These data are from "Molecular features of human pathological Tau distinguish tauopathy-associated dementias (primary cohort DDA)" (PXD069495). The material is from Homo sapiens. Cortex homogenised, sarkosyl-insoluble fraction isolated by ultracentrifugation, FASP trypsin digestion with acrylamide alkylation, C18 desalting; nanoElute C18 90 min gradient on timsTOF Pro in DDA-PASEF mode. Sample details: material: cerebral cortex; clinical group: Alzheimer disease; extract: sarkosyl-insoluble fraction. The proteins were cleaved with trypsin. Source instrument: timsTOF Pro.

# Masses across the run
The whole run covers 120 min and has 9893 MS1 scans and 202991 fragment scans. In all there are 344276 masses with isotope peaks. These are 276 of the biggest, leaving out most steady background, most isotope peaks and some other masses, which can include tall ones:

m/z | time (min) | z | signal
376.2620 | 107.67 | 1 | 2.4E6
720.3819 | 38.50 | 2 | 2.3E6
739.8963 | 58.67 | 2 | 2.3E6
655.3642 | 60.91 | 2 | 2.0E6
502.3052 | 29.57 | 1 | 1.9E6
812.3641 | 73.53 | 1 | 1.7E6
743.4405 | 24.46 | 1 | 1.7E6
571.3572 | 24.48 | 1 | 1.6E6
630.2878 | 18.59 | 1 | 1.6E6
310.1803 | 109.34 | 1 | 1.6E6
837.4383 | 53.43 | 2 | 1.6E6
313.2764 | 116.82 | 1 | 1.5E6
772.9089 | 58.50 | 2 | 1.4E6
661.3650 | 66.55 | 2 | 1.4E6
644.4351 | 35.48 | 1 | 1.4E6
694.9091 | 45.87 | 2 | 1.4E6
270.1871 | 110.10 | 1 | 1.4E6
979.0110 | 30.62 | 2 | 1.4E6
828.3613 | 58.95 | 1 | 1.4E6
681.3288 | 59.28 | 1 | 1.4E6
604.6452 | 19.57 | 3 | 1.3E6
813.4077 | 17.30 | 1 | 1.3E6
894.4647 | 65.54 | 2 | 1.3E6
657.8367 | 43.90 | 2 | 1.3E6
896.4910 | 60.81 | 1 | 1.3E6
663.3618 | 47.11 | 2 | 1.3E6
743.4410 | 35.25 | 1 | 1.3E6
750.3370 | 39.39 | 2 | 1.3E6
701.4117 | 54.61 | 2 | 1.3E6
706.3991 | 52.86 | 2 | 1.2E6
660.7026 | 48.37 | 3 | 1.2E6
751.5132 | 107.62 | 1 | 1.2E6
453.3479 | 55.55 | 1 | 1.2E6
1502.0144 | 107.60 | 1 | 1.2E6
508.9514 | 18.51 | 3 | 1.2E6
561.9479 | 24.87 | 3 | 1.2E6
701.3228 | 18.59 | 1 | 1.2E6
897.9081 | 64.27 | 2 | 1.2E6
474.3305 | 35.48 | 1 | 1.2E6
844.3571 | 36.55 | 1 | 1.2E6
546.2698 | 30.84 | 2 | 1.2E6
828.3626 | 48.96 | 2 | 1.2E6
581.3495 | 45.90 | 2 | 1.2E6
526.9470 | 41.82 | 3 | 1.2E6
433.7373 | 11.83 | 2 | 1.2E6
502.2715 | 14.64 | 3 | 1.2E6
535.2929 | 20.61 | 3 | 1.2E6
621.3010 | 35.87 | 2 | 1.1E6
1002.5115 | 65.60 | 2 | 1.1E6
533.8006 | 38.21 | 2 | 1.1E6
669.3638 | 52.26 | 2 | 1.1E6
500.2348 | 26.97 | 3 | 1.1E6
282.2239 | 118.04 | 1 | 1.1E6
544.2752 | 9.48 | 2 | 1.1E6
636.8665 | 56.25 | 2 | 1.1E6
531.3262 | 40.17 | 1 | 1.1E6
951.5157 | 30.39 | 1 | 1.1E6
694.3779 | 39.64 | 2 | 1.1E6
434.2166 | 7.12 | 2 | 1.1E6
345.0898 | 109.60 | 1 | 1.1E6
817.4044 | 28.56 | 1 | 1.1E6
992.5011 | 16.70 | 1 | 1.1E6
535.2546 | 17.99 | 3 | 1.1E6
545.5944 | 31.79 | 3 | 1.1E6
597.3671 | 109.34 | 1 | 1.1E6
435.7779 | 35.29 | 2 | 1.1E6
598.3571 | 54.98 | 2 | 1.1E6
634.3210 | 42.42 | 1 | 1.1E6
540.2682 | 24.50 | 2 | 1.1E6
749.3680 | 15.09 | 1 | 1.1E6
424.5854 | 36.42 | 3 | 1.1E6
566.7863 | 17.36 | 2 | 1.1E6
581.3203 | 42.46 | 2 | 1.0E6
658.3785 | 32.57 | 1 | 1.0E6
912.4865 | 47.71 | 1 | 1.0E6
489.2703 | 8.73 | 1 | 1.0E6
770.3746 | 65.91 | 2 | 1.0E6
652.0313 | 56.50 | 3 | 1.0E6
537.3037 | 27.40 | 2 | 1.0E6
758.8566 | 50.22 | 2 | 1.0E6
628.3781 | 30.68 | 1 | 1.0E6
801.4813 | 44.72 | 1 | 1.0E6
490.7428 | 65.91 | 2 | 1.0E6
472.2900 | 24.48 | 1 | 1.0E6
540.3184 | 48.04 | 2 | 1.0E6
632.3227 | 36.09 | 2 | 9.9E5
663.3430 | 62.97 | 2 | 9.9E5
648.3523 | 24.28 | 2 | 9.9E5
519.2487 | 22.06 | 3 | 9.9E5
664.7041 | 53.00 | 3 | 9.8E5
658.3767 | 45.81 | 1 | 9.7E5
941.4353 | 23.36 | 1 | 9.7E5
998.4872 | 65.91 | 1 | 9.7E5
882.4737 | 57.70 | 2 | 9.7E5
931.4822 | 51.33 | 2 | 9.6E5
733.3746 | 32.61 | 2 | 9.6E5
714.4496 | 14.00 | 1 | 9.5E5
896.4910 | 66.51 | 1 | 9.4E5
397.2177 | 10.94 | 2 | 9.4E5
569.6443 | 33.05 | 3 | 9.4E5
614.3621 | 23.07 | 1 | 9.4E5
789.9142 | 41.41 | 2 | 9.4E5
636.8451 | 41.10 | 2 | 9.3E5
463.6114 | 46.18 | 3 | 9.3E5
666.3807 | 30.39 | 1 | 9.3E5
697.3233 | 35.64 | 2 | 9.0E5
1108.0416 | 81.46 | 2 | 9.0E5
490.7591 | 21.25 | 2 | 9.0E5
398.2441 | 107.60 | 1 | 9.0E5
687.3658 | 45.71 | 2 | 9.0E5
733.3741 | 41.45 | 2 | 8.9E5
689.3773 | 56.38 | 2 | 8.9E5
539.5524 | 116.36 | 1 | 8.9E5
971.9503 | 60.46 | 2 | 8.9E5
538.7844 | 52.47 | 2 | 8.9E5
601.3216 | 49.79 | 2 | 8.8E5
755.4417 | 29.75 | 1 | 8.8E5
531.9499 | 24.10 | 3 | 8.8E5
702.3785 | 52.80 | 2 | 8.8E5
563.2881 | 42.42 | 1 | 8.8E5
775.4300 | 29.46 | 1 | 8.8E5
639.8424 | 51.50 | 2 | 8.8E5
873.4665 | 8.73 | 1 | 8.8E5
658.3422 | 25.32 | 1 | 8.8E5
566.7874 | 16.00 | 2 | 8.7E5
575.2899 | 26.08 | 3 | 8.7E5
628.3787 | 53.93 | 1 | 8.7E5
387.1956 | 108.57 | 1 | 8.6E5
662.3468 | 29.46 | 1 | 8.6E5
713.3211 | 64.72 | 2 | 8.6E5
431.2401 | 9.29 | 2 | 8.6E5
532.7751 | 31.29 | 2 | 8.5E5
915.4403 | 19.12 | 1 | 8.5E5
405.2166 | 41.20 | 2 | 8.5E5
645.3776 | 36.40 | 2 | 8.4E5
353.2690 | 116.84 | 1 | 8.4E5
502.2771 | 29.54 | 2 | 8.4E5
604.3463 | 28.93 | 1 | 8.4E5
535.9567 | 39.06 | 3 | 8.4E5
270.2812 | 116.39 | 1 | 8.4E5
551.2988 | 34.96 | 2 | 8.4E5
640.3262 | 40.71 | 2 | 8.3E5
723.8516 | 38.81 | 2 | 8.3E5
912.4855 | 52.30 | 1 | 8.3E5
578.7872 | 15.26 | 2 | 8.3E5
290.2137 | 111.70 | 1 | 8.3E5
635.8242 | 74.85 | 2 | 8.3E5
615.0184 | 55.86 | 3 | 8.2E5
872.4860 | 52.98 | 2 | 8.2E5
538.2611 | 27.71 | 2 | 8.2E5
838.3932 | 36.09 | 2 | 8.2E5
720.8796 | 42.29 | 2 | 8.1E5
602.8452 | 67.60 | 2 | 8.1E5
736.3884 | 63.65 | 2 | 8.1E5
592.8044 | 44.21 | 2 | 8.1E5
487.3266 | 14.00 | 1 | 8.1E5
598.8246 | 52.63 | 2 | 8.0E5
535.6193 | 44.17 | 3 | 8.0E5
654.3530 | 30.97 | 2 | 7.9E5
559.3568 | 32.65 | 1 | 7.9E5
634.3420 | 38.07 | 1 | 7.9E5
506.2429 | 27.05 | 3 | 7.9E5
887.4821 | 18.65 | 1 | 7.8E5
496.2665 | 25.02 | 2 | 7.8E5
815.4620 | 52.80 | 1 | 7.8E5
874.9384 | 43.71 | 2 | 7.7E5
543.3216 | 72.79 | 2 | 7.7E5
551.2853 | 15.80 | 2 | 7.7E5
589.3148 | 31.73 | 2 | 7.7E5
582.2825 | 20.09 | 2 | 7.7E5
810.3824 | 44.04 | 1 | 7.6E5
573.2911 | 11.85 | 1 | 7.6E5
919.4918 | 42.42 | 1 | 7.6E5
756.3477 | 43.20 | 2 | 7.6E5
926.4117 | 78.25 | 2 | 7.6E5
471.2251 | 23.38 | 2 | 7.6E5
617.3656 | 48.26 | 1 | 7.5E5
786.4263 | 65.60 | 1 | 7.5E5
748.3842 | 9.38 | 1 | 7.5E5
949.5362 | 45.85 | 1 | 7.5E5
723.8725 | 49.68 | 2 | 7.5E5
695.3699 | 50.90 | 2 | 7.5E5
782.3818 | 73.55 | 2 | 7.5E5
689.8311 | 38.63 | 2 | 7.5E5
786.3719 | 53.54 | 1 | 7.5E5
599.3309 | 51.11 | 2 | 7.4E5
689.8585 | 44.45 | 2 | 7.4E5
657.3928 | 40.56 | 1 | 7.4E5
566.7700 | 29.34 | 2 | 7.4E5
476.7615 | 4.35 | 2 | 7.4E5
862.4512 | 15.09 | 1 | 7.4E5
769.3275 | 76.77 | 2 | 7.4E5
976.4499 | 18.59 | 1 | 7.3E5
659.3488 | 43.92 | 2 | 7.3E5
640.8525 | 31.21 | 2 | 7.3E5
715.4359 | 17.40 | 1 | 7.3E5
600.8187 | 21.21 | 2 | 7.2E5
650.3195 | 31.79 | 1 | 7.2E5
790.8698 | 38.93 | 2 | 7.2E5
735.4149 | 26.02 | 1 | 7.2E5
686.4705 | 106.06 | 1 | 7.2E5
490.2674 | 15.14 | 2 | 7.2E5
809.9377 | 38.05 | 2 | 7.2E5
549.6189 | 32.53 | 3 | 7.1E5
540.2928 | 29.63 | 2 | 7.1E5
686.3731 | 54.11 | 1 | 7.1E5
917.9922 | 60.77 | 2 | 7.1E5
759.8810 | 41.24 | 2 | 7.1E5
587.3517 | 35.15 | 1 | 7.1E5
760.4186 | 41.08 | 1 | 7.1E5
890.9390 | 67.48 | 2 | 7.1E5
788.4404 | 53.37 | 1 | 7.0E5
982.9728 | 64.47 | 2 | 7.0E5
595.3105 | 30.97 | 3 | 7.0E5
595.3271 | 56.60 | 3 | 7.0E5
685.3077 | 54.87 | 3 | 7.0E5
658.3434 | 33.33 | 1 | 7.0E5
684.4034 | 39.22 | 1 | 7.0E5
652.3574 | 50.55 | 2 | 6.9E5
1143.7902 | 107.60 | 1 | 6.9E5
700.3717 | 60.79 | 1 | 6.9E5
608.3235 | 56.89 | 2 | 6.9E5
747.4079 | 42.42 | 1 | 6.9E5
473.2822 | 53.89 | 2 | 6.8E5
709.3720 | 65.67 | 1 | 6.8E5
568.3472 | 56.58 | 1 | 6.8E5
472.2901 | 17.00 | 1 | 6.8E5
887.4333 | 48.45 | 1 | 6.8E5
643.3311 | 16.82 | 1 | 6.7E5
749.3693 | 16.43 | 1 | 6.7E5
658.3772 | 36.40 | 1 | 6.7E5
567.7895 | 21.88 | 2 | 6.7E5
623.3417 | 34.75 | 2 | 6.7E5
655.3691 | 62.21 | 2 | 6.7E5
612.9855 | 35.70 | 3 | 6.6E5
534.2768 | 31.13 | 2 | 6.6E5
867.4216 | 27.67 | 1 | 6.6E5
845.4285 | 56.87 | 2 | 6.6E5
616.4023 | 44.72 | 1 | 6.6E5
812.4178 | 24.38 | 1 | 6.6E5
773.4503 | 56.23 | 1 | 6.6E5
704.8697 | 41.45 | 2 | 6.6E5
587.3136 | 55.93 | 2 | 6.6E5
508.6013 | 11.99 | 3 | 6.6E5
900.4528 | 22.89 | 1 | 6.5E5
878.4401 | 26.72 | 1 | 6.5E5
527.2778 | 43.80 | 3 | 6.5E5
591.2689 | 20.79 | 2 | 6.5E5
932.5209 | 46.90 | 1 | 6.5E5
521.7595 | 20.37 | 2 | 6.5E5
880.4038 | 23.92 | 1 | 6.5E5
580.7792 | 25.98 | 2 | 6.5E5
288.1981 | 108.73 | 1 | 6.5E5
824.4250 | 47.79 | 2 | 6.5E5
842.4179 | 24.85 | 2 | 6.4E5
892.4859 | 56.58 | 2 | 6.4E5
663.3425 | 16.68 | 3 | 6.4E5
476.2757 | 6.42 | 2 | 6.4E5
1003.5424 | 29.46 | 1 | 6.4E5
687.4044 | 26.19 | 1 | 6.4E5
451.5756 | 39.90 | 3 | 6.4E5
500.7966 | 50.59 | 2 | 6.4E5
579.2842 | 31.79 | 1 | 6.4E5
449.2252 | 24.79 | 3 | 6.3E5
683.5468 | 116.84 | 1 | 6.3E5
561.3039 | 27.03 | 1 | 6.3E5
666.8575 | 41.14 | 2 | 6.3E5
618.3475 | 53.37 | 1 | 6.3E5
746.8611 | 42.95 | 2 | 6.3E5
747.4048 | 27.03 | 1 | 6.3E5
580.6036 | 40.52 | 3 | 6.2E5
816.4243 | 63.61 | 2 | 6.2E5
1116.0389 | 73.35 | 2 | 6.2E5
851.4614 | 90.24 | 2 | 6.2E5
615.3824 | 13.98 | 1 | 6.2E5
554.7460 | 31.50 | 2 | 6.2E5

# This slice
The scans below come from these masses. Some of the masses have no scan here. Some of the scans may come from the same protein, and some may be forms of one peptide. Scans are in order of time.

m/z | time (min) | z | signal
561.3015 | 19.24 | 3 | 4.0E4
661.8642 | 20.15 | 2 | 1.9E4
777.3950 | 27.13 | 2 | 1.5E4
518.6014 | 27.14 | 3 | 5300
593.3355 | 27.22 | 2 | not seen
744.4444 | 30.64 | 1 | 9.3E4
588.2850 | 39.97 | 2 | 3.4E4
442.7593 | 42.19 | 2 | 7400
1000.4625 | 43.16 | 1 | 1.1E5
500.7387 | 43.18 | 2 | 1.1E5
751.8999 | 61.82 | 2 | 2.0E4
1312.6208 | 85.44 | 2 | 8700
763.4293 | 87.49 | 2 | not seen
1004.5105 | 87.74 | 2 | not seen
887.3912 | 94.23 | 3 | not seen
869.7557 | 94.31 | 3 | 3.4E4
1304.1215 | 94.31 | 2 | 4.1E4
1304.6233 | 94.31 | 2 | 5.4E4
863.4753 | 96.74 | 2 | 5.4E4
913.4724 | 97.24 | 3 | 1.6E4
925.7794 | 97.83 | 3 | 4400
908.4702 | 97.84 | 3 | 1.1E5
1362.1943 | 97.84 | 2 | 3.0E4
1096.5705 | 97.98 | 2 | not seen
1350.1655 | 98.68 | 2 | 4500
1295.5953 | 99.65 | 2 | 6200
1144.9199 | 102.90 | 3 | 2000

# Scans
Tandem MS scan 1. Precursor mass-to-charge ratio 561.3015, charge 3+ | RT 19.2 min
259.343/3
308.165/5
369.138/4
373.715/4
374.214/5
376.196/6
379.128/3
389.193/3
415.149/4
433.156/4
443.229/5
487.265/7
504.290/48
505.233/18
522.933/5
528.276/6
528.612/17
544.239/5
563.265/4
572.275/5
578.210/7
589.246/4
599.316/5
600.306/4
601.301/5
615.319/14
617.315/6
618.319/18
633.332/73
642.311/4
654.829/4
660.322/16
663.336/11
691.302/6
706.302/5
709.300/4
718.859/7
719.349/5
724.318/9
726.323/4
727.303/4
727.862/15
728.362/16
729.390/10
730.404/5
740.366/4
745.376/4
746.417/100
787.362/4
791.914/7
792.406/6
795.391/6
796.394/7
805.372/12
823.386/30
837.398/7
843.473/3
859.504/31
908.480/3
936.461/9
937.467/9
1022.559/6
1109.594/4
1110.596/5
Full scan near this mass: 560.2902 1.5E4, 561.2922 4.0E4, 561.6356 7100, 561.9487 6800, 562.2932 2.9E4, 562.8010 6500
Fragment ions:
| m/z | ion |
|---|---|
| 504.290 | y4 |
| 633.332 | y5 |
| 746.417 | y6 |
| 373.715 | y6^2 |
| 859.504 | y7 |
| 1022.559 | y8 |
| 1109.594 | y9 |
| 663.336 | y11^2 |
| 727.862 | y12^2 |
| 791.914 | y13^2 |
| 528.276 | y13^3 |
| 660.322 | b6 |
| 823.386 | b7 |
| 936.461 | b8 |
| 487.265 | y4-NH3 |
| 615.319 | y5-H2O |
| 308.165 | y5-H2O^2 |
| 729.390 | y6-NH3 |
| 654.829 | y11-NH3^2 |
| 718.859 | y12-H2O^2 |
| 719.349 | y12-NH3^2 |
| 642.311 | b6-H2O |
| 805.372 | b7-H2O |
| 795.391 | a7 |
| 908.480 | a8 |
| 433.156 | internal EESS |
| 728.362 | y12^2 M+1 |
| 937.467 | b8 M+1 |
| 1110.596 | y9 M+1 |
Peptide candidates:
1. VKEESSYILESNRK | 0.99
From: Protein RUFY3 (RUFY3, Q7L099)

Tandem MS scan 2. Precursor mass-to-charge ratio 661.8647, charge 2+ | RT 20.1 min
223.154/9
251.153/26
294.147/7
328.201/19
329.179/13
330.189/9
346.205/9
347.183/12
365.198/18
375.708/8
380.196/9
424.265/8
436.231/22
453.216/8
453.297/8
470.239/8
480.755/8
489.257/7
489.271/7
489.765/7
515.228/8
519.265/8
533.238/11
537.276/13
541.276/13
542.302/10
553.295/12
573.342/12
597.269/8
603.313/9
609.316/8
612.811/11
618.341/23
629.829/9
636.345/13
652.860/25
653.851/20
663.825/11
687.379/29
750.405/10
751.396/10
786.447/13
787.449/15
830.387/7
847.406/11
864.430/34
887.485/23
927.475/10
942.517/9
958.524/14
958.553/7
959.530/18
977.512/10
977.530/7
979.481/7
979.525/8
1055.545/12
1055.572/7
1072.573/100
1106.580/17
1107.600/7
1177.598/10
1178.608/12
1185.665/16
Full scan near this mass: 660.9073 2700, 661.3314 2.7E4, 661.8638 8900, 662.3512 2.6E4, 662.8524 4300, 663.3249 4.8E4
Fragment ions:
| m/z | ion |
|---|---|
| 346.205 | y3 |
| 573.342 | y5 |
| 687.379 | y6 |
| 786.447 | y7 |
| 887.485 | y8 |
| 958.524 | y9 |
| 1072.573 | y10 |
| 1185.665 | y11 |
| 251.153 | b2 |
| 365.198 | b3 |
| 436.231 | b4 |
| 537.276 | b5 |
| 636.345 | b6 |
| 864.430 | b8 |
| 977.512 | b9 |
| 489.257 | b9^2 |
| 553.295 | b10^2 |
| 329.179 | y3-NH3 |
| 1055.545 | y10-NH3 |
| 347.183 | b3-H2O |
| 519.265 | b5-H2O |
| 618.341 | b6-H2O |
| 847.406 | b8-NH3 |
| 480.755 | b9-NH3^2 |
| 223.154 | a2 |
| 652.860 | prec-H2O^2 |
Peptide candidates:
1. HLNATVNNLQAK | 0.99
From: Protein RUFY3 (RUFY3, Q7L099)

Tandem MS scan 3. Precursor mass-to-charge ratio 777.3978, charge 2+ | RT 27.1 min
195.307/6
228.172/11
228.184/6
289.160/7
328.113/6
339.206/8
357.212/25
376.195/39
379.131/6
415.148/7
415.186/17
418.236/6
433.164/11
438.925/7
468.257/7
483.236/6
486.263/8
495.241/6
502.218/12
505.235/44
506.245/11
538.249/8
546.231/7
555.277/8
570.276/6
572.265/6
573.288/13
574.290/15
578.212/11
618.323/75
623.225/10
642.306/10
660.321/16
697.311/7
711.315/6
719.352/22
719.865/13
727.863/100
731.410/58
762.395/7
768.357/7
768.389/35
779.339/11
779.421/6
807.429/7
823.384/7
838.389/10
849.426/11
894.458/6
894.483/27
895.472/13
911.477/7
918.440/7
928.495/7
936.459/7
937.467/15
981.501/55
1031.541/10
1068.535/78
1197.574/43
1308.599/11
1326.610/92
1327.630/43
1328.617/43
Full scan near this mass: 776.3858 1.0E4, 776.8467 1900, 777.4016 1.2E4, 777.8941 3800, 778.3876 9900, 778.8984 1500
Compared with scan 1, the neutral mass is about 128.10 Da lighter. The peaks in common include scan 1's b6, b7 and b8. Moved by the same mass: that scan's y4 to 376.195 (y3 here), y5 to 505.235 (y4 here), y6 to 618.323 (y5 here), y7 to 731.410 (y6 here), y8 to 894.458 (y7 here).
Fragment ions:
| m/z | ion |
|---|---|
| 289.160 | y2 |
| 376.195 | y3 |
| 505.235 | y4 |
| 618.323 | y5 |
| 731.410 | y6 |
| 894.458 | y7 |
| 981.501 | y8 |
| 1068.535 | y9 |
| 1197.574 | y10 |
| 1326.610 | y11 |
| 727.863 | y12^2 |
| 228.172 | b2 |
| 357.212 | b3 |
| 486.263 | b4 |
| 573.288 | b5 |
| 660.321 | b6 |
| 823.384 | b7 |
| 936.459 | b8 |
| 1308.599 | y11-H2O |
| 719.352 | y12-NH3^2 |
| 339.206 | b3-H2O |
| 555.277 | b5-H2O |
| 642.306 | b6-H2O |
| 918.440 | b8-H2O |
| 1031.541 | b9-H2O |
| 768.389 | prec-H2O^2 |
Peptide candidates:
1. VKEESSYILESNR | 0.99
From: Protein RUFY3 (RUFY3, Q7L099)

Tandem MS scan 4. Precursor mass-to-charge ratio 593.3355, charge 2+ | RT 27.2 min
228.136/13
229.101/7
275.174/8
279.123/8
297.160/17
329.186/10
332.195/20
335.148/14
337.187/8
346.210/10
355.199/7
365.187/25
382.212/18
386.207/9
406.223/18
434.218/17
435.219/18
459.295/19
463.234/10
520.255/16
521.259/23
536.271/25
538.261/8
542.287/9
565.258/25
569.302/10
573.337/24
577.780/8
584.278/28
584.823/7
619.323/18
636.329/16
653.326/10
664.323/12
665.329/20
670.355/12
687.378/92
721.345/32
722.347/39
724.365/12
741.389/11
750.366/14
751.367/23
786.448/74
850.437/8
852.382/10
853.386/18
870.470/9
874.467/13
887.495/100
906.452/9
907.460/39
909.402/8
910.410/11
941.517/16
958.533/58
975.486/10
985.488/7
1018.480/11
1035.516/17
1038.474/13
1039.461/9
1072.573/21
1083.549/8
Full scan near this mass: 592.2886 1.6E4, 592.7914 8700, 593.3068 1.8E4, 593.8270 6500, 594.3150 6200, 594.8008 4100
Compared with scan 2, the neutral mass is about 137.06 Da lighter. The peaks in common include that scan's y3, y5, y6, y7, y8, y9 and y10. Shifted by that mass: that scan's b3 to 228.136 (b2 here).
Fragment ions:
| m/z | ion |
|---|---|
| 346.210 | y3 |
| 459.295 | y4 |
| 573.337 | y5 |
| 687.378 | y6 |
| 786.448 | y7 |
| 887.495 | y8 |
| 958.533 | y9 |
| 1072.573 | y10 |
| 228.136 | b2 |
| 329.186 | y3-NH3 |
| 670.355 | y6-NH3 |
| 870.470 | y8-NH3 |
| 941.517 | y9-NH3 |
| 382.212 | b4-H2O |
| 584.823 | prec-NH3^2 |
Peptide candidates:
1. LNATVNNLQAK | 0.99
From: Protein RUFY3 (RUFY3, Q7L099)

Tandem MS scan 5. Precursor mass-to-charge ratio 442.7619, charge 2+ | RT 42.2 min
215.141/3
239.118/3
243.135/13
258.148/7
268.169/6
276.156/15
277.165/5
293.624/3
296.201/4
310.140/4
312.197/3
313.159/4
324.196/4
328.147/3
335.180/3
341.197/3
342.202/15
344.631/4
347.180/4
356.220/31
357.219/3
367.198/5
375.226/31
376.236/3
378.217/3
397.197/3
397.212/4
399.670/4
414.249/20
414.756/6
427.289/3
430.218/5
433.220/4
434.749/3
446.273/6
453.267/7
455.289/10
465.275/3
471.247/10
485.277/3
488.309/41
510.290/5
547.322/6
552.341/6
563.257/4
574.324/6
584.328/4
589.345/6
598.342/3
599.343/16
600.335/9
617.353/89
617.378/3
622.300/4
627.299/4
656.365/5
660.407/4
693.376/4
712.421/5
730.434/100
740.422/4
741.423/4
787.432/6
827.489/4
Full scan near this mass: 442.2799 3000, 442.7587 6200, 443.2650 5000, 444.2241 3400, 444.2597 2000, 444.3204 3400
Fragment ions:
| m/z | ion |
|---|---|
| 276.156 | y2 |
| 375.226 | y3 |
| 488.309 | y4 |
| 617.353 | y5 |
| 730.434 | y6 |
| 827.489 | y7 |
| 414.249 | y7^2 |
| 268.169 | b3 |
| 397.212 | b4 |
| 510.290 | b5 |
| 258.148 | y2-H2O |
| 357.219 | y3-H2O |
| 599.343 | y5-H2O |
| 712.421 | y6-H2O |
| 215.141 | internal LE-CO |
| 243.135 | internal LE |
| 342.202 | internal ELV |
| 356.220 | internal LEL |
| 455.289 | internal LELV |
| 471.247 | internal ELVE |
| 552.341 | internal PLELV |
Peptide candidates:
1. GPLELVEK | 0.99
From: Protein RUFY3 (RUFY3, Q7L099) (or a close relative)

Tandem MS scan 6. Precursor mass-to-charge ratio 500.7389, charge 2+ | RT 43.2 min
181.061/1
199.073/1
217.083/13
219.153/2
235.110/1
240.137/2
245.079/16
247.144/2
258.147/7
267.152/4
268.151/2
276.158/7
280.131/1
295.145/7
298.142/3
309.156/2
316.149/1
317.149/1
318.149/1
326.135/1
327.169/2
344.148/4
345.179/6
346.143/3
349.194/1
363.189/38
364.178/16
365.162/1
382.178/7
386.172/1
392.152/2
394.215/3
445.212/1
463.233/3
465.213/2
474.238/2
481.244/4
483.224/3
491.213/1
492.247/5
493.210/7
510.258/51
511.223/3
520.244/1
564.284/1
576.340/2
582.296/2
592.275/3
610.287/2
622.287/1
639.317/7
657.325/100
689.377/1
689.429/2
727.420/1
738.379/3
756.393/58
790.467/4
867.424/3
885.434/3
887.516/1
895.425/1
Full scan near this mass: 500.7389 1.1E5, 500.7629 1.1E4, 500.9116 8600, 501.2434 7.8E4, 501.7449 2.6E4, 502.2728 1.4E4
Fragment ions:
| m/z | ion |
|---|---|
| 276.158 | y2 |
| 363.189 | y3 |
| 510.258 | y4 |
| 657.325 | y5 |
| 756.393 | y6 |
| 885.434 | y7 |
| 245.079 | b2 |
| 344.148 | b3 |
| 491.213 | b4 |
| 258.147 | y2-H2O |
| 345.179 | y3-H2O |
| 492.247 | y4-H2O |
| 639.317 | y5-H2O |
| 738.379 | y6-H2O |
| 867.424 | y7-H2O |
| 326.135 | b3-H2O |
| 217.083 | a2 |
| 316.149 | a3 |
| 235.110 | internal FS |
| 247.144 | internal VF |
| 267.152 | internal FF-CO |
| 295.145 | internal FF |
| 382.178 | internal FFS |
| 394.215 | internal VFF |
| 481.244 | internal VFFS |
| 511.223 | internal FFSE |
Peptide candidates:
1. DEVFFSEK | 0.99
From: Proteasome subunit alpha type-4 (PSMA4, P25789)

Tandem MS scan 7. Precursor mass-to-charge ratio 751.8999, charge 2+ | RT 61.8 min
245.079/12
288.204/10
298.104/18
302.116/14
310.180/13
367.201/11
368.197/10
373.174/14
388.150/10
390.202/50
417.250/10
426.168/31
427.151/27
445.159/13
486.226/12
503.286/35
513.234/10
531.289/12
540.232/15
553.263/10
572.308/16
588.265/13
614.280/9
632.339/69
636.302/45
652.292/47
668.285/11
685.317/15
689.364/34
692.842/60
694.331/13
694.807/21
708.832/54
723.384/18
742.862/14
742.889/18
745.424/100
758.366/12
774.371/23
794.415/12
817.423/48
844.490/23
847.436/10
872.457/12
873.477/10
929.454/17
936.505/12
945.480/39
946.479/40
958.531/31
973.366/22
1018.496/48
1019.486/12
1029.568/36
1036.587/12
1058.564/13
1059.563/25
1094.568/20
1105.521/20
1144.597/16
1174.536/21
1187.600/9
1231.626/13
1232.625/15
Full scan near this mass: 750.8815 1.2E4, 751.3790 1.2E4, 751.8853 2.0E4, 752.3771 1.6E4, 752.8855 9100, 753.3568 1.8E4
Fragment ions:
| m/z | ion |
|---|---|
| 288.204 | y2 |
| 417.250 | y3 |
| 531.289 | y4 |
| 632.339 | y5 |
| 745.424 | y6 |
| 844.490 | y7 |
| 958.531 | y8 |
| 1029.568 | y9 |
| 1144.597 | y10 |
| 1231.626 | y11 |
| 723.384 | y13^2 |
| 758.366 | b8 |
| 742.889 | prec-H2O^2 |
| 388.150 | internal SDAN |
| 1232.625 | y11 M+1 |
Peptide candidates:
1. GITSDANVLTNELR | 0.99
From: Proteasome subunit alpha type-4 (PSMA4, P25789)

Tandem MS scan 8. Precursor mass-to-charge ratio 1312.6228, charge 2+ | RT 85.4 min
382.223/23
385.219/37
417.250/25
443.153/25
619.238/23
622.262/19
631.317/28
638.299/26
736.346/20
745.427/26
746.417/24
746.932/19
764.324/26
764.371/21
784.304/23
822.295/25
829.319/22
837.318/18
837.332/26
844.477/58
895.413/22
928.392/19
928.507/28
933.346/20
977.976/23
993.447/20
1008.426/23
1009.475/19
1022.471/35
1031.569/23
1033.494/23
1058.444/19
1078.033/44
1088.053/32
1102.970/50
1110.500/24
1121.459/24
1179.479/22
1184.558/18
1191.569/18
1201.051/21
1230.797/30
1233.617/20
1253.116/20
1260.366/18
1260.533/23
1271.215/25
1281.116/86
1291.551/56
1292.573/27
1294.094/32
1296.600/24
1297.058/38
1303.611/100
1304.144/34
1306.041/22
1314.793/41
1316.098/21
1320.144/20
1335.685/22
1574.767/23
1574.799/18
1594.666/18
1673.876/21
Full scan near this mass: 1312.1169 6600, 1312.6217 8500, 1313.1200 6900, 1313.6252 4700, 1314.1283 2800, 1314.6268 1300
Relative to scan 7, this peptide measures about 1121.45 Da heavier. Shared peaks include that scan's y3, y6 and y7.
Fragment ions:
| m/z | ion |
|---|---|
| 417.250 | y3 |
| 745.427 | y6 |
| 844.477 | y7 |
| 1574.799 | y15 |
| 1673.876 | y16 |
| 619.238 | b5 |
| 1121.459 | b10 |
| 1291.551 | b12 |
| 1594.666 | b15 |
| 933.346 | b8-H2O |
| 1303.611 | prec-H2O^2 |
Peptide candidates:
1. LNEDM(+15.99)AC(+71.04)SVAGITSDAN(+0.98)VLTNELR | 0.55
From: Proteasome subunit alpha type-4 (PSMA4, P25789), if the peptide is right

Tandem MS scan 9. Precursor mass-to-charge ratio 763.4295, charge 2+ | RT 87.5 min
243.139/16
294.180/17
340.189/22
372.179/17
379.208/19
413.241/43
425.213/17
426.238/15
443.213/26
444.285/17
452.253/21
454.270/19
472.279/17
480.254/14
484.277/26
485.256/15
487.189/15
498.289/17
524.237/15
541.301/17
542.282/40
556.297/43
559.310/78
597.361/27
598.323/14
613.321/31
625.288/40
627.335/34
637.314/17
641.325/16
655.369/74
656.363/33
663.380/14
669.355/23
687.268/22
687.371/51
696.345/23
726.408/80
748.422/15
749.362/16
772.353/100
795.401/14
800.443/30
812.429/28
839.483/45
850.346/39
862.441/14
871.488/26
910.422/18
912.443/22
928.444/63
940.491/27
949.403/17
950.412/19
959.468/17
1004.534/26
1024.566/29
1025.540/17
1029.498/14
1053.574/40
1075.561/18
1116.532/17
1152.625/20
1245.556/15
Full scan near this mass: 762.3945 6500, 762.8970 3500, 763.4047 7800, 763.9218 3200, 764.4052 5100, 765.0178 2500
Fragment ions:
| m/z | ion |
|---|---|
| 559.310 | y6 |
| 687.371 | y7 |
| 800.443 | y8 |
| 871.488 | y9 |
| 243.139 | b2 |
| 485.256 | b4 |
| 556.297 | b5 |
| 655.369 | b6 |
| 726.408 | b7 |
| 839.483 | b8 |
| 1024.566 | b10 |
| 484.277 | y5-H2O |
| 541.301 | y6-H2O |
| 669.355 | y7-H2O |
| 1152.625 | y12-H2O |
| 372.179 | internal EIE |
| 413.241 | internal IEAV |
| 443.213 | internal EIEA |
Peptide candidates:
1. IEIEAVAIQGPLTTA | 0.99
From: 2-iminobutanoate/2-iminopropanoate deaminase (RIDA, P52758)

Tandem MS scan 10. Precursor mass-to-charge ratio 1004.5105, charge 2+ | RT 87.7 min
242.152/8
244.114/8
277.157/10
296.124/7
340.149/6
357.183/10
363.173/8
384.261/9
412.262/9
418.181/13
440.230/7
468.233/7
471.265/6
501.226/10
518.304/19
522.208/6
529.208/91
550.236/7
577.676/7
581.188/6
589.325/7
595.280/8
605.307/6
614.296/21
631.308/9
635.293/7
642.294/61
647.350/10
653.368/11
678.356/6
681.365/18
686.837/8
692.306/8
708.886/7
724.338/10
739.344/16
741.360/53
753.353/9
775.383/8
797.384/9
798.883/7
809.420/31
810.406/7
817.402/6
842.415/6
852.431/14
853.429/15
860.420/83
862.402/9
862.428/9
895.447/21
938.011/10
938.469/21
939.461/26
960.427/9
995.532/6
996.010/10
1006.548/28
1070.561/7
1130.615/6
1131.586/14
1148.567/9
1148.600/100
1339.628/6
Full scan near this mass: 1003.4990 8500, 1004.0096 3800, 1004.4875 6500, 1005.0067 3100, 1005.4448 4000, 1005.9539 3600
Fragment ions:
| m/z | ion |
|---|---|
| 589.325 | y5 |
| 860.420 | y7 |
| 1070.561 | y9 |
| 277.157 | b2 |
| 518.304 | b4 |
| 681.365 | b5 |
| 809.420 | b6 |
| 938.469 | b7 |
| 1148.600 | b9 |
| 842.415 | y7-H2O |
| 1130.615 | b9-H2O |
| 1131.586 | b9-NH3 |
| 653.368 | a5 |
| 996.010 | prec-NH3^2 |
| 529.208 | internal PC(+71.04)EQ |
| 642.294 | internal PC(+71.04)EQL |
| 741.360 | internal PC(+71.04)EQLV |
Peptide candidates:
1. YLLQYQEPIPC(+71.04)EQLVT | 0.90
From: Proteasome subunit alpha type-4 (PSMA4, P25789)

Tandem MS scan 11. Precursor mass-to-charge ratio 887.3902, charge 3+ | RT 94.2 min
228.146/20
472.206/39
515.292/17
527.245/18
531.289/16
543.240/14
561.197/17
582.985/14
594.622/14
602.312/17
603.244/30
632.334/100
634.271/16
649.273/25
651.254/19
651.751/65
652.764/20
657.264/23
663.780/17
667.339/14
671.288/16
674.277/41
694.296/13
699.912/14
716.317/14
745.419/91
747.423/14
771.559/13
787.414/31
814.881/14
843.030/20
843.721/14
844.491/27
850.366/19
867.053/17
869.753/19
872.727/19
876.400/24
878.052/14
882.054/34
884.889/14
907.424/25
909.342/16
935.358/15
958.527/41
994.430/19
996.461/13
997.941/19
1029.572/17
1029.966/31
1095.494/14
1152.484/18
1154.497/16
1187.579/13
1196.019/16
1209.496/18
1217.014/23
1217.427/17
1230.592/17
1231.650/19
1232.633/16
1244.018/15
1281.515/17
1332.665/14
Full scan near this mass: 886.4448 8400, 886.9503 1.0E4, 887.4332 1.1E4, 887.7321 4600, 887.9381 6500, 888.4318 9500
Fragment ions: no ion series assigned
Peptide candidates: unidentified

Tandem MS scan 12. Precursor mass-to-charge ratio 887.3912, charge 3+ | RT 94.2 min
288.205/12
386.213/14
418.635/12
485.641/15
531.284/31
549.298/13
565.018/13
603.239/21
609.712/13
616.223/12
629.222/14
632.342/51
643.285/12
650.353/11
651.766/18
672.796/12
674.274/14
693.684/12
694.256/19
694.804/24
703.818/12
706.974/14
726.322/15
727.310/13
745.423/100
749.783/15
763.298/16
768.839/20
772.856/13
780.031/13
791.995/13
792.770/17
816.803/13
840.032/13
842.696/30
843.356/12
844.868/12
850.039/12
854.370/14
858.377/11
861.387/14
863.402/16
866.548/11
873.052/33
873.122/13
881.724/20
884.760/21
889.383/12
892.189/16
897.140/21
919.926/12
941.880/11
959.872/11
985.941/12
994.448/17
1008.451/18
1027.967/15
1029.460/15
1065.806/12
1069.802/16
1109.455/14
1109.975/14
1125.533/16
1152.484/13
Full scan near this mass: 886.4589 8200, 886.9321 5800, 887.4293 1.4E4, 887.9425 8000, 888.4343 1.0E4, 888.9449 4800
Fragment ions:
| m/z | ion |
|---|---|
| 288.205 | y2 |
| 531.284 | y4 |
| 632.342 | y5 |
| 745.423 | y6 |
| 863.402 | y16^2 |
| 1029.460 | y19^2 |
| 1152.484 | y21^2 |
| 603.239 | b5 |
| 674.274 | b6 |
| 881.724 | prec-NH3^3 |
Peptide candidates:
1. LNEDMAC(+71.04)SVAGITSDANVLTNELR with an iron(III) ion in place of three protons (+52.911 Da) (unlocalised) | 0.40
From: Proteasome subunit alpha type-4 (PSMA4, P25789), if the peptide is right

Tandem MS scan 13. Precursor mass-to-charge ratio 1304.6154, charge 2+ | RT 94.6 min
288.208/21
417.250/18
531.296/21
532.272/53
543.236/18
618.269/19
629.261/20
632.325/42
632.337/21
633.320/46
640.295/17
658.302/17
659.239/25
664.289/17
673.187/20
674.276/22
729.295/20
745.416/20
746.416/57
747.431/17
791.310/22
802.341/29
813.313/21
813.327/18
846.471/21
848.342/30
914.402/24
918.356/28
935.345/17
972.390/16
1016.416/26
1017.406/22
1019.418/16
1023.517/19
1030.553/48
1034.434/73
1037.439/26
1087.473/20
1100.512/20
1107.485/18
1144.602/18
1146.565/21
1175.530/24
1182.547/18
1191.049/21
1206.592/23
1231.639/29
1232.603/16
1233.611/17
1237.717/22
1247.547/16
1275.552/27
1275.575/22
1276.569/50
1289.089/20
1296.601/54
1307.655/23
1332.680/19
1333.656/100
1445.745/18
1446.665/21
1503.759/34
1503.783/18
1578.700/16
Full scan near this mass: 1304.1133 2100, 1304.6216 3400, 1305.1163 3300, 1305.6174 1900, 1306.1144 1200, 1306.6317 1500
Fragment ions:
| m/z | ion |
|---|---|
| 288.208 | y2 |
| 417.250 | y3 |
| 532.272 | y4 |
| 633.320 | y5 |
| 746.416 | y6 |
| 1030.553 | y9 |
| 1232.603 | y11 |
| 1333.656 | y12 |
| 1503.759 | y14 |
| 1191.049 | y22^2 |
| 674.276 | b6 |
| 848.342 | b7 |
| 935.345 | b8 |
| 1034.434 | b9 |
| 1275.575 | b12 |
| 1578.700 | b15 |
| 1182.547 | y22-NH3^2 |
| 1016.416 | b9-H2O |
| 1017.406 | b9-NH3 |
| 1087.473 | b10-H2O |
| 1233.611 | y11 M+1 |
Peptide candidates:
1. LNEDMAC(+71.04)SVAGITSDANVLTN(+0.98)ELR | 0.90
2. LNEDMAC(+71.04)SVAGITSDANVLTNELR(+0.98) | 0.05
Localization is not certain.
From: Proteasome subunit alpha type-4 (PSMA4, P25789)

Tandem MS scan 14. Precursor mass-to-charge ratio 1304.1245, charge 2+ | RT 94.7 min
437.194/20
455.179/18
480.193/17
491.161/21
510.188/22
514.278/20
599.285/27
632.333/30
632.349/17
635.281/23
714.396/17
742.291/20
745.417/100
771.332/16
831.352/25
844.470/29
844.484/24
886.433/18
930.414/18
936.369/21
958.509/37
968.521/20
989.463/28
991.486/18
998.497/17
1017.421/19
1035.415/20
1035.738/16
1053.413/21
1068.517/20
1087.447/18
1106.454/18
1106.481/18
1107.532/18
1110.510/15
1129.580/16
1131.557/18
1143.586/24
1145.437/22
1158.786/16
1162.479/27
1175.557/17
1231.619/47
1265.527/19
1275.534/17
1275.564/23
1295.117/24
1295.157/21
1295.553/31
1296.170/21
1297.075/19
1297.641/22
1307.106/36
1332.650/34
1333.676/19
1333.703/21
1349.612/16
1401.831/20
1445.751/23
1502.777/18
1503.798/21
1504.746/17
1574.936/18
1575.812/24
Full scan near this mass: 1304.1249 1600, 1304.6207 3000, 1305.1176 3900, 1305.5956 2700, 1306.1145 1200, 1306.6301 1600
Relative to scan 13, the neutral mass is about 0.98 Da lighter. The peaks in common include that scan's b12. Moved by the same mass: that scan's y5 to 632.333, y6 to 745.417, y11 to 1231.619, y14 to 1502.777.
Fragment ions:
| m/z | ion |
|---|---|
| 632.333 | y5 |
| 745.417 | y6 |
| 844.484 | y7 |
| 1231.619 | y11 |
| 1445.751 | y13 |
| 1502.777 | y14 |
| 1068.517 | y20^2 |
| 1162.479 | b11 |
| 1275.564 | b12 |
| 455.179 | b4-NH3 |
| 1087.447 | b10-H2O |
| 1295.117 | prec-H2O^2 |
Peptide candidates:
1. LNEDMAC(+71.04)SVAGITSDANVLTNELR | 0.90
From: Proteasome subunit alpha type-4 (PSMA4, P25789)

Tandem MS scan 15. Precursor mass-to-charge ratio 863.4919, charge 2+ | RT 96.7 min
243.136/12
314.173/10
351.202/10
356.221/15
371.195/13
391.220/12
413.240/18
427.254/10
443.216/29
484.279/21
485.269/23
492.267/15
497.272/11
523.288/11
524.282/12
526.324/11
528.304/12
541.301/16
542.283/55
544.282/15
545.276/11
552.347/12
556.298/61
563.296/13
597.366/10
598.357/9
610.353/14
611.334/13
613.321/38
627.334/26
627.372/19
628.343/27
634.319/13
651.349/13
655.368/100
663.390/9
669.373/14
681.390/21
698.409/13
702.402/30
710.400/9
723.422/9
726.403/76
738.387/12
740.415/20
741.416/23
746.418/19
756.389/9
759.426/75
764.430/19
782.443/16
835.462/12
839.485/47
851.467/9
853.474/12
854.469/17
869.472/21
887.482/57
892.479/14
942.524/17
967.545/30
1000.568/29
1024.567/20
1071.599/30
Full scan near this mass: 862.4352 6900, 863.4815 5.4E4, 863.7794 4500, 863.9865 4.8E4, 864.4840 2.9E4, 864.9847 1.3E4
Against scan 9, the neutral mass is about 200.12 Da heavier. Recurring here: scan 9's b2, b5, b6, b7, b8 and b10. Shifted by that mass: scan 9's y6 to 759.426 (y8 here), y7 to 887.482 (y9 here), y8 to 1000.568 (y10 here), y9 to 1071.599 (y11 here).
Fragment ions:
| m/z | ion |
|---|---|
| 391.220 | y4 |
| 492.267 | y5 |
| 702.402 | y7 |
| 759.426 | y8 |
| 887.482 | y9 |
| 1000.568 | y10 |
| 1071.599 | y11 |
| 243.136 | b2 |
| 356.221 | b3 |
| 556.298 | b5 |
| 655.368 | b6 |
| 726.403 | b7 |
| 839.485 | b8 |
| 967.545 | b9 |
| 1024.567 | b10 |
| 741.416 | y8-H2O |
| 869.472 | y9-H2O |
| 528.304 | a5 |
| 627.372 | a6 |
| 698.409 | a7 |
| 314.173 | internal IEA |
| 371.195 | internal EAVA |
| 413.240 | internal IEAV |
| 443.216 | internal EIEA |
| 484.279 | internal PLTTA |
Peptide candidates:
1. IEIEAVAIQGPLTTASL | 0.99
From: 2-iminobutanoate/2-iminopropanoate deaminase (RIDA, P52758)

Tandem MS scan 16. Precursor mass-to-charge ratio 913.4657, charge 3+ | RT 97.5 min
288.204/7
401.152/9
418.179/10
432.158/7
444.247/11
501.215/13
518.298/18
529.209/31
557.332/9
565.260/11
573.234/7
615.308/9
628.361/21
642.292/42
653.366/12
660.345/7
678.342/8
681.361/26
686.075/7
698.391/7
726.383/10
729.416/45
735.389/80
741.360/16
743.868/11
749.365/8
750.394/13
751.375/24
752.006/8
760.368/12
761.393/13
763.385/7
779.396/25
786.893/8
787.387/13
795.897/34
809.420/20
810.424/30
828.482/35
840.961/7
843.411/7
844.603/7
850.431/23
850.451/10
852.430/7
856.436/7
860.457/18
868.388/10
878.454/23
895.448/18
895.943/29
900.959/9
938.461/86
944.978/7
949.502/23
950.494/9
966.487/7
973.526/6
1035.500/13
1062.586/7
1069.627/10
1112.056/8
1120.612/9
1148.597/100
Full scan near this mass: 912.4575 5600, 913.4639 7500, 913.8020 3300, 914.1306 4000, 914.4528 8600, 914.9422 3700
Fragment ions: no ion series assigned
Peptide candidates: no peptide assigned

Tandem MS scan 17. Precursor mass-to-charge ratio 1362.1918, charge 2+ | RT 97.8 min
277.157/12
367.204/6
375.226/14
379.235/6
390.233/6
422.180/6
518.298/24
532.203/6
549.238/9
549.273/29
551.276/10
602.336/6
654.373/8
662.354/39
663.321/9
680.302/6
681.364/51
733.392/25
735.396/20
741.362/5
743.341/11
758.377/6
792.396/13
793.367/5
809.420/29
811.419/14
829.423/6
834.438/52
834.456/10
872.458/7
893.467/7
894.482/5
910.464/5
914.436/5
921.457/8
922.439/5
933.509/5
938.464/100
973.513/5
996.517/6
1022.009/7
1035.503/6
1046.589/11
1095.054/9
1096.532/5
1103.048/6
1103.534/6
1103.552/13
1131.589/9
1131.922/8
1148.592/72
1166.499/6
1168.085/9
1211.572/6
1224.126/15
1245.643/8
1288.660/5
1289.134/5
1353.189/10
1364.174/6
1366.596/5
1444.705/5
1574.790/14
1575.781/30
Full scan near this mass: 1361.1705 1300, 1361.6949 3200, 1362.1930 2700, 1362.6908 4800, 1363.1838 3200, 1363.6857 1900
Relative to scan 10, the neutral mass is about 715.36 Da heavier. Recurring here: that scan's b2, b4, b5, b6, b7 and b9. Shifted by that mass: that scan's y7 to 1575.781 (y13 here).
Fragment ions:
| m/z | ion |
|---|---|
| 375.226 | y3 |
| 549.273 | y4 |
| 662.354 | y5 |
| 733.392 | y6 |
| 834.438 | y7 |
| 933.509 | y8 |
| 1046.589 | y9 |
| 1575.781 | y13 |
| 893.467 | y15^2 |
| 1022.009 | y17^2 |
| 1103.534 | y18^2 |
| 1224.126 | y20^2 |
| 277.157 | b2 |
| 390.233 | b3 |
| 518.298 | b4 |
| 681.364 | b5 |
| 809.420 | b6 |
| 938.464 | b7 |
| 1035.503 | b8 |
| 1148.592 | b9 |
| 1245.643 | b10 |
| 792.396 | b6-NH3 |
| 1131.589 | b9-NH3 |
| 910.464 | a7 |
| 1353.189 | prec-H2O^2 |
Peptide candidates:
1. YLLQYQEPIPC(+71.04)EQ(+0.98)LVTALC(+71.04)DIK | 0.90
From: Proteasome subunit alpha type-4 (PSMA4, P25789)

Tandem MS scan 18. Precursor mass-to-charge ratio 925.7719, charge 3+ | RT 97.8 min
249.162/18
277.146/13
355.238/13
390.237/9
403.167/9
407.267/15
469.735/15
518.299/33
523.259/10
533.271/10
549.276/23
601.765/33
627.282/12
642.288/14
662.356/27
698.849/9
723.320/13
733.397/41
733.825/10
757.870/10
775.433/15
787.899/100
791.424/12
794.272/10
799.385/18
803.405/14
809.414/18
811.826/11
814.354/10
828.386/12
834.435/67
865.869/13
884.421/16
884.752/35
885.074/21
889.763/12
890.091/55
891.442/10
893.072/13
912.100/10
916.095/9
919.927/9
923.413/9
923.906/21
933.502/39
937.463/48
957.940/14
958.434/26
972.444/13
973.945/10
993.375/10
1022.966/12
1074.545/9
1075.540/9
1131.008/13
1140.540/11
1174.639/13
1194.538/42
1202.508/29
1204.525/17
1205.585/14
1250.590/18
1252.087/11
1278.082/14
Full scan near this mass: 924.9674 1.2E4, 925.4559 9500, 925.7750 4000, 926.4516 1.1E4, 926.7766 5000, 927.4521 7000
Fragment ions:
| m/z | ion |
|---|---|
| 549.276 | y4 |
| 662.356 | y5 |
| 733.397 | y6 |
| 834.435 | y7 |
| 933.502 | y8 |
| 1174.639 | y10 |
| 787.899 | y13^2 |
| 390.237 | b3 |
| 518.299 | b4 |
| 809.414 | b6 |
| 791.424 | b6-H2O |
| 249.162 | a2 |
| 403.167 | internal LC(+71.04)D |
| 533.271 | internal LQYQ |
| 642.288 | internal PC(+71.04)EQL |
Peptide candidates:
1. YLLQYQEPIPC(+71.04)EQLVTALC(+71.04)DIK + an iron(III) ion in place of three protons (+52.911 Da) (site open) | 0.40
From: Proteasome subunit alpha type-4 (PSMA4, P25789), if the peptide is right

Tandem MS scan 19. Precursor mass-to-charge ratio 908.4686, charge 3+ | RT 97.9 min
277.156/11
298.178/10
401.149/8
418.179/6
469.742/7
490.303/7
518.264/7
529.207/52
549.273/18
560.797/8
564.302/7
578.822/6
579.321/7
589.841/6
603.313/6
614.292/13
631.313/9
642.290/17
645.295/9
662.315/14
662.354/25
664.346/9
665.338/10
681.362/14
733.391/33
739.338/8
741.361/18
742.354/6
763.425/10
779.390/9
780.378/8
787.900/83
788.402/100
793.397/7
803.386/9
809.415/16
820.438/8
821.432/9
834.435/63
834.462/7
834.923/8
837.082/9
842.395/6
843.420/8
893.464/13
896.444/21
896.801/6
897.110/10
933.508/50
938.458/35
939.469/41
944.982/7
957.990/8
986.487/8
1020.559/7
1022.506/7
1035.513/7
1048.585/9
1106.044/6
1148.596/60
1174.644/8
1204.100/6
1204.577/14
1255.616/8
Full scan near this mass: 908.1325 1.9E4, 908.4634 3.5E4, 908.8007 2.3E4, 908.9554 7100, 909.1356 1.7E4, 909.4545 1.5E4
Fragment ions:
| m/z | ion |
|---|---|
| 549.273 | y4 |
| 662.354 | y5 |
| 733.391 | y6 |
| 834.435 | y7 |
| 933.508 | y8 |
| 1174.644 | y10 |
| 787.900 | y13^2 |
| 277.156 | b2 |
| 681.362 | b5 |
| 809.415 | b6 |
| 938.458 | b7 |
| 1035.513 | b8 |
| 1148.596 | b9 |
| 578.822 | y10-H2O^2 |
| 579.321 | y10-NH3^2 |
| 779.390 | y13-NH3^2 |
| 664.346 | b5-NH3 |
| 401.149 | internal PC(+71.04)E |
| 529.207 | internal PC(+71.04)EQ |
| 642.290 | internal PC(+71.04)EQL |
| 741.361 | internal PC(+71.04)EQLV |
| 788.402 | y13^2 M+1 |
| 939.469 | b7 M+1 |
Peptide candidates:
1. YLLQYQEPIPC(+71.04)EQLVTALC(+71.04)DIK picked at isotope +1 | 0.80
2. YLLQYQEPIPC(+71.04)EQ(+0.98)LVTALC(+71.04)DIK | 0.05
Deamidation and a 13C precursor both add about 1 Da.
From: Proteasome subunit alpha type-4 (PSMA4, P25789)

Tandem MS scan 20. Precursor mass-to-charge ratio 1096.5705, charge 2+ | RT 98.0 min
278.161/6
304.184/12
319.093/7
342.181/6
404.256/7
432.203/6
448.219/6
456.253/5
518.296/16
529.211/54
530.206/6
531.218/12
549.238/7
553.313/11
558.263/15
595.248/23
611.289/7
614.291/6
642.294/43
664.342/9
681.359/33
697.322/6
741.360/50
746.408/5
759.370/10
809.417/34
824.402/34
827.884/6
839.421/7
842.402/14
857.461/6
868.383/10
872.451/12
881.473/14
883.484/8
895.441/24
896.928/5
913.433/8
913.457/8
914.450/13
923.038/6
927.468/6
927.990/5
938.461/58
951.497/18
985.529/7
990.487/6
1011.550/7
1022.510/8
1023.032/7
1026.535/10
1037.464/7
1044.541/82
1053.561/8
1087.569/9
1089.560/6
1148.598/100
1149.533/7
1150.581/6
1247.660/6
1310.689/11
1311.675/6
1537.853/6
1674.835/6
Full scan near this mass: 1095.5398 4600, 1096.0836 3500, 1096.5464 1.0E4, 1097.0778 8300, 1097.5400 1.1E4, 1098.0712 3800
Compared with scan 10, this peptide measures about 184.12 Da heavier. Recurring here: that scan's b4, b5, b6, b7 and b9. Shifted by that mass: scan 10's y7 to 1044.541 (y9 here).
Fragment ions:
| m/z | ion |
|---|---|
| 304.184 | y3 |
| 1044.541 | y9 |
| 1674.835 | y14 |
| 518.296 | b4 |
| 681.359 | b5 |
| 809.417 | b6 |
| 938.461 | b7 |
| 1148.598 | b9 |
| 1026.535 | y9-H2O |
| 1087.569 | prec-H2O^2 |
| 611.289 | internal PIPC(+71.04)E |
| 642.294 | internal PC(+71.04)EQL |
| 741.360 | internal PC(+71.04)EQLV |
Peptide candidates:
1. YLLQYQEPIPC(+71.04)EQLVTAL | 0.90
From: Proteasome subunit alpha type-4 (PSMA4, P25789)

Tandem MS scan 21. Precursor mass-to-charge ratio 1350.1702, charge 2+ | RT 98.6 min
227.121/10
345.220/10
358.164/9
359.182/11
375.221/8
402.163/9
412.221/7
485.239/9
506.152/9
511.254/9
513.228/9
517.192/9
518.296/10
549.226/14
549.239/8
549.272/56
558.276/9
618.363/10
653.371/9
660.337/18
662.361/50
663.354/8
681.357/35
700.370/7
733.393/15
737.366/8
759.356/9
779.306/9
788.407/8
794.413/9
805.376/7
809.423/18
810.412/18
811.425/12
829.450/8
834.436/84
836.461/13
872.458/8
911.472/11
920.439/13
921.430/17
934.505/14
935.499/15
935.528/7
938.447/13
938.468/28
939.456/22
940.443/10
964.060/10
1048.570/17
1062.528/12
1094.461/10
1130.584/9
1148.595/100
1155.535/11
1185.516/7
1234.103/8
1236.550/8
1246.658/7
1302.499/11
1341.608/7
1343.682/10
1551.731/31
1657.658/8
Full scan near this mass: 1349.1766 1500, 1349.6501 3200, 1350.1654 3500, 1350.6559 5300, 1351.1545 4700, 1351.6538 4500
Against scan 17, the neutral mass is about 24.04 Da lighter. Recurring here: scan 17's b6, b7, b9, y3, y4, y5, y6 and y7. Moved by the same mass: scan 17's y13 to 1551.731.
Fragment ions:
| m/z | ion |
|---|---|
| 375.221 | y3 |
| 549.272 | y4 |
| 662.361 | y5 |
| 733.393 | y6 |
| 834.436 | y7 |
| 1551.731 | y13 |
| 1155.535 | y19^2 |
| 518.296 | b4 |
| 681.357 | b5 |
| 809.423 | b6 |
| 938.468 | b7 |
| 1148.595 | b9 |
| 663.354 | b5-H2O |
| 920.439 | b7-H2O |
| 921.430 | b7-NH3 |
| 1130.584 | b9-H2O |
| 506.152 | internal PC(+47.98)EQ |
| 549.226 | internal QYQE |
Peptide candidates:
1. YLLQYQEPIPC(+47.98)EQLVTALC(+71.04)DIK | 0.80
From: Proteasome subunit alpha type-4 (PSMA4, P25789), if the peptide is right

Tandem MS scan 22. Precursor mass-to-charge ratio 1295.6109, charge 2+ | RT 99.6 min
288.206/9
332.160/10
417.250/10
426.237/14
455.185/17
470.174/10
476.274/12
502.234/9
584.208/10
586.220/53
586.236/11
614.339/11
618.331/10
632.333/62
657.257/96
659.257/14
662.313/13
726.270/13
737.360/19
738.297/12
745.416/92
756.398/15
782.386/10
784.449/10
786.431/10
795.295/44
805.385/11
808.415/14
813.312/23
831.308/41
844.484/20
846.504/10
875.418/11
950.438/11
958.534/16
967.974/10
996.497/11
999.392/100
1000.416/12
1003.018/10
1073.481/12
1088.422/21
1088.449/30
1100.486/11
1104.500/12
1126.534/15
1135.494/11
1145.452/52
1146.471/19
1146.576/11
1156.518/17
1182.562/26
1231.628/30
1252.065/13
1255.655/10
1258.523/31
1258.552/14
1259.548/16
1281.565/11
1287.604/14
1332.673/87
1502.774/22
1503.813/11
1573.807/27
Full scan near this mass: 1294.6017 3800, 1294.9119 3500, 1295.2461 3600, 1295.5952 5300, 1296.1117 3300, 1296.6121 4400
Against scan 14, the neutral mass is about 17.03 Da lighter. The peaks in common include that scan's y5, y6, y7, y11 and y14. Shifted by that mass: scan 14's b11 to 1145.452, b12 to 1258.552.
Fragment ions:
| m/z | ion |
|---|---|
| 288.206 | y2 |
| 417.250 | y3 |
| 632.333 | y5 |
| 745.416 | y6 |
| 844.484 | y7 |
| 958.534 | y8 |
| 1231.628 | y11 |
| 1332.673 | y12 |
| 1502.774 | y14 |
| 1573.807 | y15 |
| 1003.018 | y19^2 |
| 455.185 | b4 |
| 586.220 | b5 |
| 657.257 | b6 |
| 831.308 | b7 |
| 1088.449 | b10 |
| 1145.452 | b11 |
| 1258.552 | b12 |
| 999.392 | b9-H2O |
| 1259.548 | b12 M+1 |
Peptide candidates:
1. LN(-17.03)EDMAC(+71.04)SVAGITSDANVLTNELR | 0.70
From: Proteasome subunit alpha type-4 (PSMA4, P25789), if the peptide is right

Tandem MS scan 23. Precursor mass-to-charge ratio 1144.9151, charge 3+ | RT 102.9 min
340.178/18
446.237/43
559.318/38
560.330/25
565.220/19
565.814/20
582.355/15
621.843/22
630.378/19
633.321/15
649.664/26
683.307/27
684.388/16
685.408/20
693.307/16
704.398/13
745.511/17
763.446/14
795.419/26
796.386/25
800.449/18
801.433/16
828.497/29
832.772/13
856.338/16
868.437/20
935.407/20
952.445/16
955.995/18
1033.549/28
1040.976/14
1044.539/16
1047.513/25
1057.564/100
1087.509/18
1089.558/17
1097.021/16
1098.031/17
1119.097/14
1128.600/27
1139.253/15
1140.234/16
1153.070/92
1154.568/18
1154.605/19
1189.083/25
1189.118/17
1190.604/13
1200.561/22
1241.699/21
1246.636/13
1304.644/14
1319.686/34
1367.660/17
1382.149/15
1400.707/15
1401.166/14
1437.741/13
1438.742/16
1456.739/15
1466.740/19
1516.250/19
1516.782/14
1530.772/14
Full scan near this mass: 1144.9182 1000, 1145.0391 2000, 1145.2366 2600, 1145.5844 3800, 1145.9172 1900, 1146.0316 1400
Fragment ions:
| m/z | ion |
|---|---|
| 446.237 | y4 |
| 559.318 | y5 |
| 828.497 | y8 |
| 1057.564 | y10 |
| 1128.600 | y11 |
| 1400.707 | y27^2 |
| 633.321 | b5 |
| 796.386 | b6 |
| 1153.070 | b21^2 |
| 955.995 | y19-NH3^2 |
Peptide candidates:
1. LYQVEYAMEAIGHAGTC(+71.04)LGILANDGVLLAAER | 0.90
From: Proteasome subunit alpha type-4 (PSMA4, P25789)

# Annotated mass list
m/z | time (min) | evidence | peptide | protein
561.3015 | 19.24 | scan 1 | VKEESSYILESNRK | RUFY3
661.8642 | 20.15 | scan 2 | HLNATVNNLQAK | RUFY3
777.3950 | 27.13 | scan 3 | VKEESSYILESNR | RUFY3
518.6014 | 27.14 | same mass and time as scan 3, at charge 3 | VKEESSYILESNR | RUFY3
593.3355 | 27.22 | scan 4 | LNATVNNLQAK | RUFY3
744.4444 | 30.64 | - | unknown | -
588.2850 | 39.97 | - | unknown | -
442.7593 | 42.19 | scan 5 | GPLELVEK | RUFY3 (or a close relative)
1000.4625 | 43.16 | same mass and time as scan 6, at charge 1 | DEVFFSEK | PSMA4
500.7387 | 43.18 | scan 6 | DEVFFSEK | PSMA4
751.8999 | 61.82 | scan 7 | GITSDANVLTNELR | PSMA4
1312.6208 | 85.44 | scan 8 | LNEDM(+15.99)AC(+71.04)SVAGITSDAN(+0.98)VLTNELR (uncertain) | PSMA4, if the peptide is right
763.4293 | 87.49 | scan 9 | IEIEAVAIQGPLTTA | RIDA
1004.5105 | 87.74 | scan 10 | YLLQYQEPIPC(+71.04)EQLVT | PSMA4
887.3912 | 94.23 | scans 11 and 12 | LNEDMAC(+71.04)SVAGITSDANVLTNELR + an iron(III) ion in place of three protons (+52.911 Da) (site open) (only a guess) | PSMA4, if the peptide is right
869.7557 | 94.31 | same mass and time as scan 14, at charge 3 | LNEDMAC(+71.04)SVAGITSDANVLTNELR | PSMA4
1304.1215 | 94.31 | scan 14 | LNEDMAC(+71.04)SVAGITSDANVLTNELR | PSMA4
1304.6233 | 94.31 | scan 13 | LNEDMAC(+71.04)SVAGITSDANVLTN(+0.98)ELR (site uncertain) | PSMA4
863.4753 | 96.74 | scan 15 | IEIEAVAIQGPLTTASL | RIDA
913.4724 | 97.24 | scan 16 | unknown | -
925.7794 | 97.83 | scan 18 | YLLQYQEPIPC(+71.04)EQLVTALC(+71.04)DIK with an iron(III) ion in place of three protons (+52.911 Da); the site is not settled (only a guess) | PSMA4, if the peptide is right
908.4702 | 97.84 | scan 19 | YLLQYQEPIPC(+71.04)EQLVTALC(+71.04)DIK picked at isotope +1 (uncertain) | PSMA4
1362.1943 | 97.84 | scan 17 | YLLQYQEPIPC(+71.04)EQ(+0.98)LVTALC(+71.04)DIK | PSMA4
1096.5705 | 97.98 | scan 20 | YLLQYQEPIPC(+71.04)EQLVTAL | PSMA4
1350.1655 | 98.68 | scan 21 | YLLQYQEPIPC(+47.98)EQLVTALC(+71.04)DIK (uncertain) | PSMA4, if the peptide is right
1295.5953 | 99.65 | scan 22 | LN(-17.03)EDMAC(+71.04)SVAGITSDANVLTNELR (uncertain) | PSMA4, if the peptide is right
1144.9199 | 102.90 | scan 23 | LYQVEYAMEAIGHAGTC(+71.04)LGILANDGVLLAAER | PSMA4

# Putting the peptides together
- Scans 1, 2, 3, 4 and 5: 5 peptides of Protein RUFY3 (RUFY3, Q7L099). These scans cover residues 131-138, 273-284 and 316-329 of its 469 residues. 1 of the peptides could also come from a close relative.
- Scans 6, 7, 10, 13, 14, 17, 19, 20 and 23: 7 peptides of Proteasome subunit alpha type-4 (PSMA4, P25789). These scans cover residues 18-49, 57-64, 68-91 and 97-118 of its 261 residues. Scans 8, 12, 18, 21 and 22 may belong here too.
- Scans 9 and 15: 2 peptides of 2-iminobutanoate/2-iminopropanoate deaminase (RIDA, P52758). These scans cover residues 121-137 of its 137 residues.